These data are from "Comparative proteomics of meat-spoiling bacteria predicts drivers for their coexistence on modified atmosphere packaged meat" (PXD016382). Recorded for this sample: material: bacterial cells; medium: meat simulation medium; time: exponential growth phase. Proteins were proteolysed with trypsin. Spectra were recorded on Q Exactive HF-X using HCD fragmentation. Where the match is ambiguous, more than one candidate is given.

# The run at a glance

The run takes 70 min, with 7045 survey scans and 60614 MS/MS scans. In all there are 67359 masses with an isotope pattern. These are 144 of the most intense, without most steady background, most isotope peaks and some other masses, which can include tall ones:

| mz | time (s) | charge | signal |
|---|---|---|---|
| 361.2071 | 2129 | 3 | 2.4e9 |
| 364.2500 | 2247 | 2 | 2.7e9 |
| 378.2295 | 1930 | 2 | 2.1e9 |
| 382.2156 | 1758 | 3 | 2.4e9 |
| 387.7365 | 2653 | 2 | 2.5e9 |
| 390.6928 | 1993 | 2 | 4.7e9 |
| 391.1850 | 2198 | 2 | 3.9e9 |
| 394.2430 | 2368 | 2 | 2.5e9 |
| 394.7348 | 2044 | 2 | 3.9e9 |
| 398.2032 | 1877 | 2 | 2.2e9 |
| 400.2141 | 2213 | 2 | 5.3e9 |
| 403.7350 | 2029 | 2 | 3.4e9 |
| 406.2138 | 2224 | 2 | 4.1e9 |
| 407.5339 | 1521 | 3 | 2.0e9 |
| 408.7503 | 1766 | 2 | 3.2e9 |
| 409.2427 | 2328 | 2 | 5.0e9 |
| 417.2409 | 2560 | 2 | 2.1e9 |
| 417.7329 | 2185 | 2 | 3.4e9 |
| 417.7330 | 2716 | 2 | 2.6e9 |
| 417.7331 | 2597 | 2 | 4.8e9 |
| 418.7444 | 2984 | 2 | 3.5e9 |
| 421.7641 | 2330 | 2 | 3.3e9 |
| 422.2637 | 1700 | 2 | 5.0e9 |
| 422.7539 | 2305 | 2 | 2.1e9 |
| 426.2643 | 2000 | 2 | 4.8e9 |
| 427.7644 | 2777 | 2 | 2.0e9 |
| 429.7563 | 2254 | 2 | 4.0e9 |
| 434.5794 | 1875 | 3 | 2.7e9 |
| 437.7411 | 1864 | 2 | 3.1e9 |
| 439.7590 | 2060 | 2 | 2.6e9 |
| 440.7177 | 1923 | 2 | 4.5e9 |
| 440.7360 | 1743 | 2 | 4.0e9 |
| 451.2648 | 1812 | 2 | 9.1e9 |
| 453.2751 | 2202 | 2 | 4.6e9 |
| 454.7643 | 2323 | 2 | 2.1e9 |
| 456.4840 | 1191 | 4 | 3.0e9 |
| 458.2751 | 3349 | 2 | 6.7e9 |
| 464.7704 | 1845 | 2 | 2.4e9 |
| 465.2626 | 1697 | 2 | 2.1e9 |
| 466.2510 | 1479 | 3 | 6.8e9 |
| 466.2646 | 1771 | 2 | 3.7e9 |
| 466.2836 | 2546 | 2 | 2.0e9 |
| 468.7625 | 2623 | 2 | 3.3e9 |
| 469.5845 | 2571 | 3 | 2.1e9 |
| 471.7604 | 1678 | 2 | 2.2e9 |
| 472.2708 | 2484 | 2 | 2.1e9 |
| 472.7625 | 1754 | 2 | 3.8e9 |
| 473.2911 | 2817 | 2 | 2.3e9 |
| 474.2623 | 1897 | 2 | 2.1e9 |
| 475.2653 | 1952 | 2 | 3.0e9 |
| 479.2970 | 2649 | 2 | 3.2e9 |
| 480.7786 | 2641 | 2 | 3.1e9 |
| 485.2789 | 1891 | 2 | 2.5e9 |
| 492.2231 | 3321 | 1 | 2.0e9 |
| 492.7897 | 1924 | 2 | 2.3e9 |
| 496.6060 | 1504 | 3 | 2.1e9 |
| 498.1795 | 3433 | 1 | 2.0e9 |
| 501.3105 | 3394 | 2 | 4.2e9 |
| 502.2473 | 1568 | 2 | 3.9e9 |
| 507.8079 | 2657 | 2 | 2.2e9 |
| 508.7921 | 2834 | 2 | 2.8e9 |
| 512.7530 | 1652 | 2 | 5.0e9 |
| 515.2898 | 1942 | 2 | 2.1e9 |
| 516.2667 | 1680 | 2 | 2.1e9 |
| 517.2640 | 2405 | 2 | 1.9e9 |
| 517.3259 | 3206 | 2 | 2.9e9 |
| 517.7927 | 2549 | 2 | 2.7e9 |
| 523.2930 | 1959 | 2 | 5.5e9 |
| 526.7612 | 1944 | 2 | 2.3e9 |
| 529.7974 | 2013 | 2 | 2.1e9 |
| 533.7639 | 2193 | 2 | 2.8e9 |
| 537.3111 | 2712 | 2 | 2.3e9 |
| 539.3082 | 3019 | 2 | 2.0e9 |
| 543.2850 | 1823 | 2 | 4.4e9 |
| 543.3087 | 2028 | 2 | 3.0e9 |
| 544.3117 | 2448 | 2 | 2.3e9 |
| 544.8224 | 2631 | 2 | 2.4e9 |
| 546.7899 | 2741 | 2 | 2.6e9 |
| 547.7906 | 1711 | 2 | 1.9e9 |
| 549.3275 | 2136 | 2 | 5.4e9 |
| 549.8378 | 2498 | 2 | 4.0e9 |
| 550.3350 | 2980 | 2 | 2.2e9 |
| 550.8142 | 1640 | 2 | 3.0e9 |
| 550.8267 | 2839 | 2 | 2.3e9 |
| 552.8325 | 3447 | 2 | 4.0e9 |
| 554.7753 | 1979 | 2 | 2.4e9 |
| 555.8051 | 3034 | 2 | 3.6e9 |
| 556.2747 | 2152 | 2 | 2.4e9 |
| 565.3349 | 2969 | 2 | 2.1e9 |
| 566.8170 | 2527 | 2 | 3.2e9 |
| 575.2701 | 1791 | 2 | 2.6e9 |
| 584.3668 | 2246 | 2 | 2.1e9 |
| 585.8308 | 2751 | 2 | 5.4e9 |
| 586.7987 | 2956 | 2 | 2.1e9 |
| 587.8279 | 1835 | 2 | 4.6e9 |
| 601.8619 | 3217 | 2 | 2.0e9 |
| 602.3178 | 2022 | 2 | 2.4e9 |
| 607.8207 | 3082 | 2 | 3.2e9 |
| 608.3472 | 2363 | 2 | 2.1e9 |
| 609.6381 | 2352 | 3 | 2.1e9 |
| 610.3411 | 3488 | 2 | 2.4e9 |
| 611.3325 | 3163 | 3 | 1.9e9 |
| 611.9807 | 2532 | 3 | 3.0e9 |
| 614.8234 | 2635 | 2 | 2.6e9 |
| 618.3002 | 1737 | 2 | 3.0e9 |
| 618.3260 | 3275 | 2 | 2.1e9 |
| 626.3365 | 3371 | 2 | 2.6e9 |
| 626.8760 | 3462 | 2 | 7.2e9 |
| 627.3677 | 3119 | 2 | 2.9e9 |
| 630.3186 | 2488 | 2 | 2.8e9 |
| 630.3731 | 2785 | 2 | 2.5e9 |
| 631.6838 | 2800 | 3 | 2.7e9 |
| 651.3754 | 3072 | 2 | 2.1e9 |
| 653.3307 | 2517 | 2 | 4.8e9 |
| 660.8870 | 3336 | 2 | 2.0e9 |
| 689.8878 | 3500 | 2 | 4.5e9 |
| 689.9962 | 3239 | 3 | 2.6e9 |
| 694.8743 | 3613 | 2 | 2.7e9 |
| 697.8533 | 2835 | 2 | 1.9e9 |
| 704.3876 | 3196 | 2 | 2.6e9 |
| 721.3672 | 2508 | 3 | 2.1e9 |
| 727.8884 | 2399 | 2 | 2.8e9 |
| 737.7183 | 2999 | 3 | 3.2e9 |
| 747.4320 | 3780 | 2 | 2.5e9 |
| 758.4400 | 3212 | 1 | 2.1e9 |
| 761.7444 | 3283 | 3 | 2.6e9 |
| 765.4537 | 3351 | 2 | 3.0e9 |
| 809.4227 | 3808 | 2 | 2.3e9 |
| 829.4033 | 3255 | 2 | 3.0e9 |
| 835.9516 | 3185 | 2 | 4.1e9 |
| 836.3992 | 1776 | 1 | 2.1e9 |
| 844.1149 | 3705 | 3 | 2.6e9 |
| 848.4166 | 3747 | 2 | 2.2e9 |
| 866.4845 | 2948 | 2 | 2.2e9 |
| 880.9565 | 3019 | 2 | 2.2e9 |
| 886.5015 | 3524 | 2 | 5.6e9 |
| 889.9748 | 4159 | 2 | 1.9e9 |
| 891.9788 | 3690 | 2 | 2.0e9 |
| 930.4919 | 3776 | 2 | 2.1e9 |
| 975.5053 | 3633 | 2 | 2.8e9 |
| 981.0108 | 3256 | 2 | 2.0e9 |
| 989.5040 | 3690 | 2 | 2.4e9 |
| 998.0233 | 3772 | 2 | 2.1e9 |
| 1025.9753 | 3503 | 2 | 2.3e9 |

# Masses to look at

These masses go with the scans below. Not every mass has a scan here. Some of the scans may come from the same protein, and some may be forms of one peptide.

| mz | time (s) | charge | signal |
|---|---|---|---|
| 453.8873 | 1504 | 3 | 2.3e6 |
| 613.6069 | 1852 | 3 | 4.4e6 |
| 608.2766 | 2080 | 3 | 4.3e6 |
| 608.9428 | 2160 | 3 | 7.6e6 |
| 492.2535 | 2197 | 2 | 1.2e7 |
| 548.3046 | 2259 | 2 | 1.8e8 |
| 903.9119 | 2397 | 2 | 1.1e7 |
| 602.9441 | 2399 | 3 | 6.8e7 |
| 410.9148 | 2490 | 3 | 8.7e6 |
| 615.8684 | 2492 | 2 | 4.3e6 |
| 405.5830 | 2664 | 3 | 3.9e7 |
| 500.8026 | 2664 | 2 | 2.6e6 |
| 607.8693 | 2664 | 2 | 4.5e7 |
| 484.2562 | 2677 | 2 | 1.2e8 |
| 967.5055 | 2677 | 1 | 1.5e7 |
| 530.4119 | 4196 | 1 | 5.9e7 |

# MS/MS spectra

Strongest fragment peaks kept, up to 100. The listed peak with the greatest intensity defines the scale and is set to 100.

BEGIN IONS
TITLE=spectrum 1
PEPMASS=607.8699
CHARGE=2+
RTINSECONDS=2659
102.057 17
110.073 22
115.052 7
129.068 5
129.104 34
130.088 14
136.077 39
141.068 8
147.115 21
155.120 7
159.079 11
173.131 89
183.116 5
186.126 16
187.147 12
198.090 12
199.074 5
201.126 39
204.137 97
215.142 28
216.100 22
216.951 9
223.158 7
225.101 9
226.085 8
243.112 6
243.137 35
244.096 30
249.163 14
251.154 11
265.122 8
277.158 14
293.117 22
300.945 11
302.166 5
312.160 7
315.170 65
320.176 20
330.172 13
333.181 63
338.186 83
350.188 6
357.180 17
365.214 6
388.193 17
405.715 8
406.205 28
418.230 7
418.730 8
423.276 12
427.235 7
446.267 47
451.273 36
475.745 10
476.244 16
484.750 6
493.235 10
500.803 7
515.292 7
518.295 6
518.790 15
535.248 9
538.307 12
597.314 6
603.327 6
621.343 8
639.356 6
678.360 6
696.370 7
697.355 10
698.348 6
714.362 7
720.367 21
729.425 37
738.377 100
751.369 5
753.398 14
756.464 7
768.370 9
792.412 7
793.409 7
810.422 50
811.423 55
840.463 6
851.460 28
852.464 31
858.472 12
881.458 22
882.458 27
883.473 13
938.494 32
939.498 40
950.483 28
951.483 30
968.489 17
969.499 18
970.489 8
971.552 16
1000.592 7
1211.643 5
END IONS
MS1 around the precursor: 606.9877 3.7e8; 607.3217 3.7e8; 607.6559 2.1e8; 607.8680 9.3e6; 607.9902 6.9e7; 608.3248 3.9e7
Marked peaks: y1 +K 147.12, y4 +DGV 418.23, y5 +P 515.29, y7 +IK 756.46, y9 +ML 1000.59, y9 2+ 500.80, b2 +TL 215.14, y1-H2O 129.10, y1-NH3 130.09, a2 187.15
Top candidate: TLMLIKPDGVK, probable, 90%
Likely co-fragmented peptide: LSHISTGGGASLEYLEGK/3 at m/z 606.99, with b2 201.13, y2 204.14, y3 333.18, b3 338.19, y4 446.27, b4 451.27, b5 538.31, b6 639.36, y6 738.38, b8 753.40, b9 810.42, y7 851.46, b10 881.46, y8 938.49, b11 968.49

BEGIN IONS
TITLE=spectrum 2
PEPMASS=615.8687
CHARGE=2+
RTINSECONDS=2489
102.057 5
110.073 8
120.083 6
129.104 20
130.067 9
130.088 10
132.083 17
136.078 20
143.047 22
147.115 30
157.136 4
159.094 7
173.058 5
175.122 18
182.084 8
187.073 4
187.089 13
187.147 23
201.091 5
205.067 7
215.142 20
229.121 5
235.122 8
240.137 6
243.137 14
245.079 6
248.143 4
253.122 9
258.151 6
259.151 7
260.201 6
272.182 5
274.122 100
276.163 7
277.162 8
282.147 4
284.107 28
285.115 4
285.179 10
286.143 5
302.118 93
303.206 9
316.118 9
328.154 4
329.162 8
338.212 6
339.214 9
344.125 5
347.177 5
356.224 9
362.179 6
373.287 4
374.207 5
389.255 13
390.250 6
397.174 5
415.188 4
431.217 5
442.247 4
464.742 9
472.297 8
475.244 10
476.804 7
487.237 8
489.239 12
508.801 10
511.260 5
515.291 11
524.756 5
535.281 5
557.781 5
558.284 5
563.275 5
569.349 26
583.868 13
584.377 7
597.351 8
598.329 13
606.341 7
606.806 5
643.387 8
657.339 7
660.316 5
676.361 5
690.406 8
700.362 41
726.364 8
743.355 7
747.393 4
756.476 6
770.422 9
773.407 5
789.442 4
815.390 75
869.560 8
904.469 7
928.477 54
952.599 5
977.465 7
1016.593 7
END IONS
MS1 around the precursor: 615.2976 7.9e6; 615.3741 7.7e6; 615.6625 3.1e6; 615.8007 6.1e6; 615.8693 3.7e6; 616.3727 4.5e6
Compared with scan 1, the neutral mass is about 16.00 Da heavier. Recurring here: that scan's b2, y1, y5 and y7. Moved by the same mass, divided by the ion's charge: that scan's y9 to 1016.59, y9 2+ to 508.80.
Marked peaks: y1 +K 147.12, y3 +GV 303.21, y5 +PD 515.29, y5 2+ 258.15, y6 +K 643.39, y7 +I 756.48, y8 +L 869.56, y9 +M[+15.9949] 1016.59, y9 2+ 508.80, b2 +TL 215.14, b3 +M[+15.9949] 362.18, y1-H2O 129.10, y1-NH3 130.09, y9-CH4SO 952.60, y9-CH4SO 2+ 476.80, a2 187.15, precursor-CH4SO 2+ 583.87
Top candidate: TLM[+15.9949]LIKPDGVK, probable, 90%

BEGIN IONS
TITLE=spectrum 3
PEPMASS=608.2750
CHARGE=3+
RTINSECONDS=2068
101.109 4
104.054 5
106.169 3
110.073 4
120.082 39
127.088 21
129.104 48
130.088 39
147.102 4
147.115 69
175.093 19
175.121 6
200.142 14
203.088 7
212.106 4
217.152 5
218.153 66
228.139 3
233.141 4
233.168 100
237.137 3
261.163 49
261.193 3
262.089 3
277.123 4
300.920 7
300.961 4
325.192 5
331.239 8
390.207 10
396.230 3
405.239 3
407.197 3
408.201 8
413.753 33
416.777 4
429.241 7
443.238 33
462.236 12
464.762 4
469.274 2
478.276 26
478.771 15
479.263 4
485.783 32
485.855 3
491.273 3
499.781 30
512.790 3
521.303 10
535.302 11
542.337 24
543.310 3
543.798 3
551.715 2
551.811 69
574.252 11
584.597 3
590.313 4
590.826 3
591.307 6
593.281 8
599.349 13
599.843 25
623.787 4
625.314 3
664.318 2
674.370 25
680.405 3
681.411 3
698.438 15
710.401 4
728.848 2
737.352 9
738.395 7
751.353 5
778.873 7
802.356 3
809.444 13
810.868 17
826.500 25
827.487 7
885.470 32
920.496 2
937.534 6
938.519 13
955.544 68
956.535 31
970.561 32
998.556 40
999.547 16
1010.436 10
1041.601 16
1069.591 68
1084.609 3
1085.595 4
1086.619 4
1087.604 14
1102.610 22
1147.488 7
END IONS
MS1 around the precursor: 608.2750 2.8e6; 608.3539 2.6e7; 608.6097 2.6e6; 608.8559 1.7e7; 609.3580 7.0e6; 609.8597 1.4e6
Marked peaks: y1 +R 175.12, y4 +SAE 462.24, y5 +M 593.28, y6 +A 664.32, y7 +S 751.35, y10 +GSD 1010.44, y11 +H 1147.49, y11 2+ 574.25, y12 2+ +V 623.79, y14 2+ +NI 737.35, y15 2+ +M[+15.9949] 810.87, y16 3+ +M 584.60, b2 +AM 203.09, b7 2+ 407.20, y15-CH4SO 2+ 778.87, y15-NH3 2+ 802.36, a2 175.09, immonium M 104.05, immonium H 110.07
Top candidate: AMM[+15.9949]NIVHGSDSAMSAER, probable, 90%
Likely co-fragmented peptide: LFEQRPNIAK/2 at m/z 608.35, with y1 147.12, y2 218.15, b2 261.16, y3 331.24, b3 390.21, y5 542.34, b5 674.37, y6 698.44, y7 826.50, b7 885.47, y8 955.54, b8 998.56, b9 1069.59, y9 1102.61

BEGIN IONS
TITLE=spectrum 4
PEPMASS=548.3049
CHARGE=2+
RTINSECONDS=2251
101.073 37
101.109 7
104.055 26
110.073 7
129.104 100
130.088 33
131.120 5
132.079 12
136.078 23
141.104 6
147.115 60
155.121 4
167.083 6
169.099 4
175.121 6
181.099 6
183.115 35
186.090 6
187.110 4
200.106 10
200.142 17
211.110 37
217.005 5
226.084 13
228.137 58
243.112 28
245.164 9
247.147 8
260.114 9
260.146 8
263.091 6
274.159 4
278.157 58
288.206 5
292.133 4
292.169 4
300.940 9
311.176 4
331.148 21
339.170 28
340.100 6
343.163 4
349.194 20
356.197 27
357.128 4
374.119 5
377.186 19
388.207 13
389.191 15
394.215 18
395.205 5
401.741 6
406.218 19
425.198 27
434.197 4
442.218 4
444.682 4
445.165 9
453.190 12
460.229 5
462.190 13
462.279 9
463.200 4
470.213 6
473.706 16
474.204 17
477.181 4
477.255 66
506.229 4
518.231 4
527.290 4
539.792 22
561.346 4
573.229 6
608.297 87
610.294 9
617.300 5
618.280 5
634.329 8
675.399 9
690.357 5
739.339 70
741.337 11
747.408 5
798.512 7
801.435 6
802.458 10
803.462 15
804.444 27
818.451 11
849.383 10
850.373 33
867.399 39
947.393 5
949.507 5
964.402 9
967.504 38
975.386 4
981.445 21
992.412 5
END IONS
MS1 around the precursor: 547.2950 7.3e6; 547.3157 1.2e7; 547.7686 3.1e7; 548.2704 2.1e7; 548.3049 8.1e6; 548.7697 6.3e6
Marked peaks: y1 +K 147.12, y2 +M 278.16, y8 967.50, b3 +KGY 349.19, b4 +Q 477.26, b7 +IID 818.45, y1-H2O 129.10, y1-NH3 130.09, y2-H2O 260.15, b2-NH3 169.10, b4-NH3 460.23, a1 101.11, precursor-NH3 2+ 539.79, immonium Q 101.07, immonium M 104.06, immonium Y 136.08
Top candidate: KGYQIIDMK, probable, 95%

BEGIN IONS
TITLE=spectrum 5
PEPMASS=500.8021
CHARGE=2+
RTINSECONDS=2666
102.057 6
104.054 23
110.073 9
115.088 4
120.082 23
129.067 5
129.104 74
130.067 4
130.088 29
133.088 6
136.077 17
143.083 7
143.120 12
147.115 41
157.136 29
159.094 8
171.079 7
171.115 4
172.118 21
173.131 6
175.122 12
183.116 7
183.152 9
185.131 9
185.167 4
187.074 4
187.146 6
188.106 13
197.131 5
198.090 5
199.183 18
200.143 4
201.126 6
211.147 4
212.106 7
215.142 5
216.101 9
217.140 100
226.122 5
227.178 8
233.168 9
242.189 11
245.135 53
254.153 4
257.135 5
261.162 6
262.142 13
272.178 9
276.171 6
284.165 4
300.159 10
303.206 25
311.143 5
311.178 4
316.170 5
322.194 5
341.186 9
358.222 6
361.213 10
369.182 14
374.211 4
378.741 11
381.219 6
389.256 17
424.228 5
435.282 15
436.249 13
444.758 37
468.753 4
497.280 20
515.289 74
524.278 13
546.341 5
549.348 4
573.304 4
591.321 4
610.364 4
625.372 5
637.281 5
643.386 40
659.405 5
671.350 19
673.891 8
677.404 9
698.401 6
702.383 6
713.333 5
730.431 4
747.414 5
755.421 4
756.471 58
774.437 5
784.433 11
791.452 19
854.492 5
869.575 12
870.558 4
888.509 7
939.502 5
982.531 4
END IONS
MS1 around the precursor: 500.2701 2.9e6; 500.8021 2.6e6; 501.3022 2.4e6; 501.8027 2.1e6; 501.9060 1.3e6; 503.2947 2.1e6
Relative to scan 1, this peptide measures about 214.14 Da lighter. The two peak together, so the shorter may have broken off the longer in the ion source. Shared peaks include scan 1's y1, y5 and y7.
Marked peaks: y1 +K 147.12, y3 +GV 303.21, y5 +PD 515.29, y6 +K 643.39, y6 2+ 322.19, y7 +I 756.47, y7 2+ 378.74, y8 2+ +L 435.28, b2 +ML 245.14, b3 +I 358.22, b6 +KPD 698.40, b7 +G 755.42, b8 +V 854.49, y1-H2O 129.10, y1-NH3 130.09, y5-H2O 497.28, y6-H2O 625.37, b6-NH3 2+ 341.19, a2 217.14, int(LI-CO) 199.18, int(LI) 227.18, int(IK) 242.19, int(PDGV) 369.18, immonium M 104.05
Top candidate: MLIKPDGVK, confident, 99%

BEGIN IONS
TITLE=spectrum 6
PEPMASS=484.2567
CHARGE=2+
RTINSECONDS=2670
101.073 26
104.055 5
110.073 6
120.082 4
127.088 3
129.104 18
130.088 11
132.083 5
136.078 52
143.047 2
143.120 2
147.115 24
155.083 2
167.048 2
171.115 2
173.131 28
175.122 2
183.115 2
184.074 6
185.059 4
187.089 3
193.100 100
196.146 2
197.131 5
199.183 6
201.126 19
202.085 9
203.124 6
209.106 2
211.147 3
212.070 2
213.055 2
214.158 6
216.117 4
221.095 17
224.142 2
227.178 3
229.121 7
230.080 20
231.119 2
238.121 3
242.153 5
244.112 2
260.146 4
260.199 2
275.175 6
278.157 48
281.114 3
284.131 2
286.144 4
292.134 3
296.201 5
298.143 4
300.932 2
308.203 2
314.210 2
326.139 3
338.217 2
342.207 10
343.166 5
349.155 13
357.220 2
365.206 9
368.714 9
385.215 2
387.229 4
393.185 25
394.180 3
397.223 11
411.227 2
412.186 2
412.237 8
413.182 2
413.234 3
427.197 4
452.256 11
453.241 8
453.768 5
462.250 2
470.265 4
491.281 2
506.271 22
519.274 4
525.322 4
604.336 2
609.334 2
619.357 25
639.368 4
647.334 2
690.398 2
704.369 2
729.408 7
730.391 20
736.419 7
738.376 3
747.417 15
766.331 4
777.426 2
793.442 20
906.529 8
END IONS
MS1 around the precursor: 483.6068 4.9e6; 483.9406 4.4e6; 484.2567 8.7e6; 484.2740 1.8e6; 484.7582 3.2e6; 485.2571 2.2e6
Relative to scan 4, this peptide measures about 128.10 Da lighter. The peaks in common include that scan's y1 and y2. Moved by the same mass: scan 4's b3 to 221.10 (b2 here), b4 to 349.16 (b3 here).
Marked peaks: y1 +K 147.12, y2 +M 278.16, y3 +D 393.19, y4 +I 506.27, y5 +I 619.36, y6 +Q 747.42, b2 +GY 221.10, b3 +Q 349.16, y1-H2O 129.10, y1-NH3 130.09, y2-H2O 260.15, y6-H2O 729.41, y6-NH3 730.39, y6-H2O 2+ 365.21, a2 193.10, int(II-CO) 199.18, int(ID-CO) 201.13, int(QI-CO) 214.16, int(II) 227.18, int(ID) 229.12, int(QI) 242.15, int(YQ) 292.13, int(IID) 342.21, int(QIID) 470.27, immonium Q 101.07, immonium M 104.06, immonium Y 136.08
Top candidate: GYQIIDMK, confident, 99%
Likely co-fragmented peptide: NDISLLGPNLHGAK/3 at m/z 483.61, with b2 230.08, y3 275.18, b3 343.17, y4 412.24, y5 525.32, y6 639.37, y7 736.42, y8 793.44, y9 906.53

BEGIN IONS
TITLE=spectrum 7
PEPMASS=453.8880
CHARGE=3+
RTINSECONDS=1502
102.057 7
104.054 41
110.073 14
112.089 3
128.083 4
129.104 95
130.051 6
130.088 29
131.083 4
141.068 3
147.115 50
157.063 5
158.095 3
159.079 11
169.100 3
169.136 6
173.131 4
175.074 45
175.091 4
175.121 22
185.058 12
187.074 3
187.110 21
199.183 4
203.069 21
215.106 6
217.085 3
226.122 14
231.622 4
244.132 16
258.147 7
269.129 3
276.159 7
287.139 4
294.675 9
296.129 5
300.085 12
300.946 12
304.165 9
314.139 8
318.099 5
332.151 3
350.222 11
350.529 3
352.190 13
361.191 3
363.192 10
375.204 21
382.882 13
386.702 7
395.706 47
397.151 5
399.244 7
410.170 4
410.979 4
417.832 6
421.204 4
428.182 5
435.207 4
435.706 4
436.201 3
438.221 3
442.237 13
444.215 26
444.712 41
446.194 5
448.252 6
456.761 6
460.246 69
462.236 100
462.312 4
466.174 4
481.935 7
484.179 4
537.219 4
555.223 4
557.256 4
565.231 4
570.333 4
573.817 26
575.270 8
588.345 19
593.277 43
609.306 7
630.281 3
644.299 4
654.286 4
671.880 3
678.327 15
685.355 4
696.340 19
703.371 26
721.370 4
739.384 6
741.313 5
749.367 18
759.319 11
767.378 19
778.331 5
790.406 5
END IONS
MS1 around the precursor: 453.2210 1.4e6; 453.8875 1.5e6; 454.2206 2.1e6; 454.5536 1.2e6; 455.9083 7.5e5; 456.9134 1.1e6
Relative to scan 3, the neutral mass is about 463.16 Da lighter. The peaks in common include that scan's y1, y4 and y5.
Marked peaks: y1 +R 175.12, y2 +E 304.17, y3 +A 375.20, y4 +S 462.24, y4 2+ 231.62, y5 +M 593.28, b3 +IVH 350.22, b6 +GSD 609.31, b7 +S 696.34, b8 +A 767.38, y1-NH3 158.10, y2-NH3 287.14, y5-H2O 575.27, b7-H2O 678.33, b8-H2O 749.37, a8 739.38, int(HGSD) 397.15, immonium E 102.06, immonium M 104.05, immonium H 110.07, immonium R-NH3 112.09
Top candidate: IVHGSDSAMSAER, confident, 99%

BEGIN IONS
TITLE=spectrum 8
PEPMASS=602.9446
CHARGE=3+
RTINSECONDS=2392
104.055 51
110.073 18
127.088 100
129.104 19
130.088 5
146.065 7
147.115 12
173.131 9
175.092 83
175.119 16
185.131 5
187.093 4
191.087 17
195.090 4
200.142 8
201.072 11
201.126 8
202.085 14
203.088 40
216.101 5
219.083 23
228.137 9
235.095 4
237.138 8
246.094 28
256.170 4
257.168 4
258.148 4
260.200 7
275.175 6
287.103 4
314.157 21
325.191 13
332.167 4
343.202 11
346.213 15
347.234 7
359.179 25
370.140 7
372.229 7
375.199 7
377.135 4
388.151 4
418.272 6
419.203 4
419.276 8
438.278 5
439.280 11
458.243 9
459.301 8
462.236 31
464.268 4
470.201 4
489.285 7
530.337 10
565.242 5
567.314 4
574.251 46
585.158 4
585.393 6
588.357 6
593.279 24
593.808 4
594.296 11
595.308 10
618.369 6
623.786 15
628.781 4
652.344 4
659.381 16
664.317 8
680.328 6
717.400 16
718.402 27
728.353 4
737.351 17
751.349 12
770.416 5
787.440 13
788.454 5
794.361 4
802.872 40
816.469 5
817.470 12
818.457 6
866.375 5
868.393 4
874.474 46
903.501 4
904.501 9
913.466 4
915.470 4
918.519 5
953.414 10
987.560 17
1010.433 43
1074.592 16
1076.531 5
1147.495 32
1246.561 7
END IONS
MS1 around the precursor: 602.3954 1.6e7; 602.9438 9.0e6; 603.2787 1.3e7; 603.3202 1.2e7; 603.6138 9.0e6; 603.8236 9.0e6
Compared with scan 3, the neutral mass is about 15.99 Da lighter. The peaks in common include that scan's y5, y6, y7, y10, y11, y11 2+, y12 2+ and y14 2+. Moved by the same mass, divided by the ion's charge: scan 3's y15 2+ to 802.87.
Marked peaks: y1 +R 175.12, y4 +SAE 462.24, y5 +M 593.28, y6 +A 664.32, y7 +S 751.35, y8 +D 866.38, y9 +S 953.41, y10 +G 1010.43, y11 +H 1147.50, y11 2+ 574.25, y12 +V 1246.56, y12 2+ 623.79, y13 2+ +I 680.33, y14 2+ +N 737.35, y15 2+ +M 802.87, y16 2+ +M 868.39, b2 +AM 203.09, y11-H2O 2+ 565.24, y15-NH3 2+ 794.36, a2 175.09, int(MNI) 359.18, int(MMN) 377.14, int(NIVH) 464.27, immonium M 104.06, immonium H 110.07
Top candidate: AMMNIVHGSDSAMSAER, confident, 99%
Likely co-fragmented peptide: MSLSQEALAQK/2 at m/z 603.32, with y1 147.12, b2 219.08, y2 275.18, b3 332.17, y3 346.21, b4 419.20, y4 459.30, y5 530.34, y6 659.38, y7 787.44, y8 874.47, y9 987.56, y10 1074.59

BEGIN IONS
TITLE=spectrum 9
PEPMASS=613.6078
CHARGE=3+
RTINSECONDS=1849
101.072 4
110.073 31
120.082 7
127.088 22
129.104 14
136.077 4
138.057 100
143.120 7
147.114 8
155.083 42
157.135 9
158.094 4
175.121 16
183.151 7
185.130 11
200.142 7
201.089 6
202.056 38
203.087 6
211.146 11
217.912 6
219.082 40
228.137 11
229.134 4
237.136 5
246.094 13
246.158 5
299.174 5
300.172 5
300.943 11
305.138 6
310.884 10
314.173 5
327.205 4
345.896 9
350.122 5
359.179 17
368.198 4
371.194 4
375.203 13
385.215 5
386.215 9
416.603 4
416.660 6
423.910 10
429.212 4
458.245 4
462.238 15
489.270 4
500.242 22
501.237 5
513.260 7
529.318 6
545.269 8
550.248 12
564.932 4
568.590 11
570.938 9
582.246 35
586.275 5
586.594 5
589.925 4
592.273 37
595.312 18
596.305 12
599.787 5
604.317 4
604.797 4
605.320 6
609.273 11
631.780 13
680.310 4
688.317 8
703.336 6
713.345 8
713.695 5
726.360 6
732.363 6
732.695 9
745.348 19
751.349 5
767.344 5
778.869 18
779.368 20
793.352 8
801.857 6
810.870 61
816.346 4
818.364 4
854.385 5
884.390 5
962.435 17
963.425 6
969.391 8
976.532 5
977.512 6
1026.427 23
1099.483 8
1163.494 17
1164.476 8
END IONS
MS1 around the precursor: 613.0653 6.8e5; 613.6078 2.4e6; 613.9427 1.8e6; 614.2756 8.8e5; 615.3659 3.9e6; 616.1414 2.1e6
Relative to scan 3, the neutral mass is about 16.00 Da heavier. Recurring here: scan 3's y1, y4 and y15 2+. Moved by the same mass: scan 3's b2 to 219.08, y5 to 609.27, y6 to 680.31, y7 to 767.34, y10 to 1026.43.
Marked peaks: y1 +R 175.12, y3 +AE 375.20, y4 +S 462.24, y5 +M[+15.9949] 609.27, y5 2+ 305.14, y6 +A 680.31, y7 +S 767.34, y10 +GSD 1026.43, y11 +H 1163.49, y11 2+ 582.25, y12 2+ +V 631.78, y13 2+ +I 688.32, y14 2+ +N 745.35, y15 2+ +M 810.87, y16 2+ +M[+15.9949] 884.39, y16 3+ 589.93, b2 +AM[+15.9949] 219.08, b3 +M 350.12, y1-NH3 158.09, y10-CH4SO 962.44, y11-CH4SO 1099.48, y11-CH4SO 2+ 550.25, y12-CH4SO 2+ 599.79, y14-CH4SO 2+ 713.35, y15-CH4SO 2+ 778.87, y15-H2O 2+ 801.86, b2-CH4SO 155.08, precursor-CH4SO 3+ 592.27, int(NIV) 327.21, int(MNI) 359.18, int(MNIV) 458.25, immonium H 110.07, y15-CH4SO 2+ isotope 779.37
Top candidate: AM[+15.9949]MNIVHGSDSAM[+15.9949]SAER, confident, 98%

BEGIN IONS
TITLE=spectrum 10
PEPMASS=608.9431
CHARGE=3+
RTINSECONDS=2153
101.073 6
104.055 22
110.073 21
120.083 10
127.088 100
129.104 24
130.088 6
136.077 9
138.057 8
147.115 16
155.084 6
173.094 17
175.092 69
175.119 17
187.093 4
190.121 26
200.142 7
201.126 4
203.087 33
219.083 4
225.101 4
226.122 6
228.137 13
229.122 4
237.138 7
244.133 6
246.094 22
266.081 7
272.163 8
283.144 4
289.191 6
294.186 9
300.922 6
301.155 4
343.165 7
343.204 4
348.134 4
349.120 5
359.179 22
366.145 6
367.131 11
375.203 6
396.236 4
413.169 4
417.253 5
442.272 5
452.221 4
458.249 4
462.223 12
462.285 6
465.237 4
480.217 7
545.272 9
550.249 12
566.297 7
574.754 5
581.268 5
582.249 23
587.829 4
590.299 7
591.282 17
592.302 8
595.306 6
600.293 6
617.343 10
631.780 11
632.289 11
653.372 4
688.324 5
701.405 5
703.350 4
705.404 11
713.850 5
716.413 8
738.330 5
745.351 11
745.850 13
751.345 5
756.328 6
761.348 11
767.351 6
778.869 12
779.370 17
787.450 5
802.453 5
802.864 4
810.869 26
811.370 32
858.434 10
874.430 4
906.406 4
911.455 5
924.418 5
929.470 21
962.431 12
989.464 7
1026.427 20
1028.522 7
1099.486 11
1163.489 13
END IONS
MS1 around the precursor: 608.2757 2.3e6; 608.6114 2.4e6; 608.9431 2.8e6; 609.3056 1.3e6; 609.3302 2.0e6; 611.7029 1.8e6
Marked peaks: y1 +R 175.12, y3 +AE 375.20, y7 767.35, y10 +GSD 1026.43, y11 +H 1163.49, y11 2+ 582.25, y12 2+ +V 631.78, y13 2+ +I 688.32, y14 2+ +N 745.35, y15 2+ +M 810.87, b2 +AM 203.09, y5-CH4SO 545.27, y7-CH4SO 703.35, y10-CH4SO 962.43, y11-CH4SO 1099.49, y11-CH4SO 2+ 550.25, y15-CH4SO 2+ 778.87, b9-NH3 924.42, b9-H2O 2+ 462.22, a2 175.09, int(MNI) 359.18, int(MNIV) 458.25, immonium M 104.06, immonium H 110.07, y14 2+ isotope 745.85, y15-CH4SO 2+ isotope 779.37, y15 2+ isotope 811.37
Top candidate: AMMNIVHGSDSAM[+15.9949]SAER as its M+2 isotope, probable, 95%

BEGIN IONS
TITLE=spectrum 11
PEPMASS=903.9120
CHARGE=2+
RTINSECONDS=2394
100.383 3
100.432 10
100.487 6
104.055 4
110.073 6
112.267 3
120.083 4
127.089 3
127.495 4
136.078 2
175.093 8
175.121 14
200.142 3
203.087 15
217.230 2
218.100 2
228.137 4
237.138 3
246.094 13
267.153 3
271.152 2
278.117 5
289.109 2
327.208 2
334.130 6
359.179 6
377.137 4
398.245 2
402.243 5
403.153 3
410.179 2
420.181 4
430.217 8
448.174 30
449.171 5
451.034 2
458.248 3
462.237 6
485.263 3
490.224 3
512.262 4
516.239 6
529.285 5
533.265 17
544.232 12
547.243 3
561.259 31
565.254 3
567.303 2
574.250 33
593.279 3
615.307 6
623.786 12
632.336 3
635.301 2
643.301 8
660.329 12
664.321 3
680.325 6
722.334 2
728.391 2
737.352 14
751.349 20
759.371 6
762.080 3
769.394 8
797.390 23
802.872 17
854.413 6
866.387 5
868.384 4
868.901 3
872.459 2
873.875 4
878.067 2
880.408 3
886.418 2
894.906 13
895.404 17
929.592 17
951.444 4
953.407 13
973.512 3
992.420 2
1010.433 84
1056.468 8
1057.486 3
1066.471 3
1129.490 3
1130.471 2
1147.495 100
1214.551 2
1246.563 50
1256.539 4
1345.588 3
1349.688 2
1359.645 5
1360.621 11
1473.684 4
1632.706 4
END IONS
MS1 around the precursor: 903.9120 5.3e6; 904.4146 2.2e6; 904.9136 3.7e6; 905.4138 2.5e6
Same neutral mass as scan 8, at another charge and at about the same time. The peaks in common include scan 8's y10, y11, y11 2+, y12, y12 2+, y13 2+, y14 2+ and y15 2+.
Marked peaks: y1 +R 175.12, y4 +SAE 462.24, y5 +M 593.28, y6 +A 664.32, y7 +S 751.35, y8 +D 866.39, y9 +S 953.41, y10 +G 1010.43, y11 +H 1147.50, y11 2+ 574.25, y12 +V 1246.56, y12 2+ 623.79, y13 +I 1359.65, y13 2+ 680.33, y14 +N 1473.68, y14 2+ 737.35, y15 2+ +M 802.87, b2 +AM 203.09, b3 +M 334.13, b4 +N 448.17, b5 +I 561.26, b6 +V 660.33, b7 +H 797.39, b8 +G 854.41, b10 +SD 1056.47, b12 +SA 1214.55, b13 +M 1345.59, b16 +SAE 1632.71, y10-H2O 992.42, y11-H2O 1129.49, y11-NH3 1130.47, b5-NH3 544.23, b6-NH3 643.30, a2 175.09, a4 420.18, a5 533.27, a6 632.34, a7 769.39, precursor-H2O 2+ 894.91, precursor-NH3 2+ 895.40, int(NI-CO) 200.14, int(MN-CO) 218.10, int(NI) 228.14, int(VH) 237.14, int(MN) 246.09, int(NIV) 327.21, int(MNI) 359.18, int(MMN) 377.14, int(MNIV) 458.25, int(MMNI) 490.22, immonium M 104.06, immonium H 110.07
Top candidate: AMMNIVHGSDSAMSAER, confident, 99%

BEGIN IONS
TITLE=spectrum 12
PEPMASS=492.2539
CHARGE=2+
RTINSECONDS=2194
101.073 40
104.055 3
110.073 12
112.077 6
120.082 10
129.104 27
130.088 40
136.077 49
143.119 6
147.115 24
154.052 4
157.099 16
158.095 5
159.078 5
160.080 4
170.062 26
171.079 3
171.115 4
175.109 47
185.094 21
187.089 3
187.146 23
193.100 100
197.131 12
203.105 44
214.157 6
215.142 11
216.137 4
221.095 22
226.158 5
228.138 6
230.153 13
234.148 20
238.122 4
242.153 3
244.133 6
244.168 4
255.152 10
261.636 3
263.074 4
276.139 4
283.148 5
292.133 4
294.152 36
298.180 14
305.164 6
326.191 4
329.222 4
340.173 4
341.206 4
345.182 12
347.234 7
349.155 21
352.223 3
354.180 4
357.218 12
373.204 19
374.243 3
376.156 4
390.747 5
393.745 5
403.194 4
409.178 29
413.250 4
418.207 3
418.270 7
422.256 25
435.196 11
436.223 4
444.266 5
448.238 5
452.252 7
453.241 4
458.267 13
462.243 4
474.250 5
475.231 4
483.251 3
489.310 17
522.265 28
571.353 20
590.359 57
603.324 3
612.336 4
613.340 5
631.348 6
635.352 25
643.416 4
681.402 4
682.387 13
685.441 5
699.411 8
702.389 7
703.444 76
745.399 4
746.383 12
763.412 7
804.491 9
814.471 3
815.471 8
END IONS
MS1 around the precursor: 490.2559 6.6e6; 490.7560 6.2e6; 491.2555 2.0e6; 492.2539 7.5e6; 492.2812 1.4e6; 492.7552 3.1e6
Against scan 6, the neutral mass is about 15.99 Da heavier. Recurring here: scan 6's b2, b3 and y1. Shifted by that mass: that scan's y2 to 294.15, y3 to 409.18, y4 to 522.27, y5 to 635.35, y6 to 763.41.
Marked peaks: y1 +K 147.12, y2 +M[+15.9949] 294.15, y3 +D 409.18, y4 +I 522.27, y4 2+ 261.64, y5 +I 635.35, y6 +Q 763.41, b2 +GY 221.10, b3 +Q 349.16, b4 +I 462.24, y1-H2O 129.10, y1-NH3 130.09, y2-CH4SO 230.15, y2-H2O 276.14, y3-CH4SO 345.18, y4-CH4SO 458.27, y5-CH4SO 571.35, y6-CH4SO 699.41, y6-H2O 745.40, y6-NH3 746.38, y6-H2O 2+ 373.20, a2 193.10, precursor-H2O 2+ 483.25, int(IDM[+15.9949]) 376.16, immonium Q 101.07, immonium M 104.06, immonium Y 136.08
Top candidate: GYQIIDM[+15.9949]K, confident, 99%

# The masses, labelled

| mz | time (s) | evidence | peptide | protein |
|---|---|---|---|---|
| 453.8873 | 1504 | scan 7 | IVHGSDSAMSAER | ndk |
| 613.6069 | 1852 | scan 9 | AM[+15.9949]MNIVHGSDSAM[+15.9949]SAER | ndk |
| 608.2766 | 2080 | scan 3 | AMM[+15.9949]NIVHGSDSAMSAER | ndk |
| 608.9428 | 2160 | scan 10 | AMMNIVHGSDSAM[+15.9949]SAER as its M+2 isotope | ndk |
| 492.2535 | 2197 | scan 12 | GYQIIDM[+15.9949]K | ndk |
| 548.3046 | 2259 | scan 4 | KGYQIIDMK | ndk |
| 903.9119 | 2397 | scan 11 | AMMNIVHGSDSAMSAER | ndk |
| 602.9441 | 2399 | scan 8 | AMMNIVHGSDSAMSAER | ndk |
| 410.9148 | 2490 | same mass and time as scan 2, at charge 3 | TLM[+15.9949]LIKPDGVK | ndk |
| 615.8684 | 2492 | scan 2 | TLM[+15.9949]LIKPDGVK | ndk |
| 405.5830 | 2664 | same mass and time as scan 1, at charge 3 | TLMLIKPDGVK | ndk |
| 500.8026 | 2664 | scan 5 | MLIKPDGVK | ndk |
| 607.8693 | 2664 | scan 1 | TLMLIKPDGVK | ndk |
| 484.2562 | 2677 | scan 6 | GYQIIDMK | ndk |
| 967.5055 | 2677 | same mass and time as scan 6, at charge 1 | GYQIIDMK | ndk |
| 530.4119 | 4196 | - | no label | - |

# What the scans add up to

- Scans 1, 2, 3, 4, 5, 6, 7, 8, 9, 10, 11 and 12: 6 peptides of Nucleoside diphosphate kinase (ndk, A0A9Q3XTW0). These scans cover residues 5-15, 29-37 and 114-130 of its 137 residues.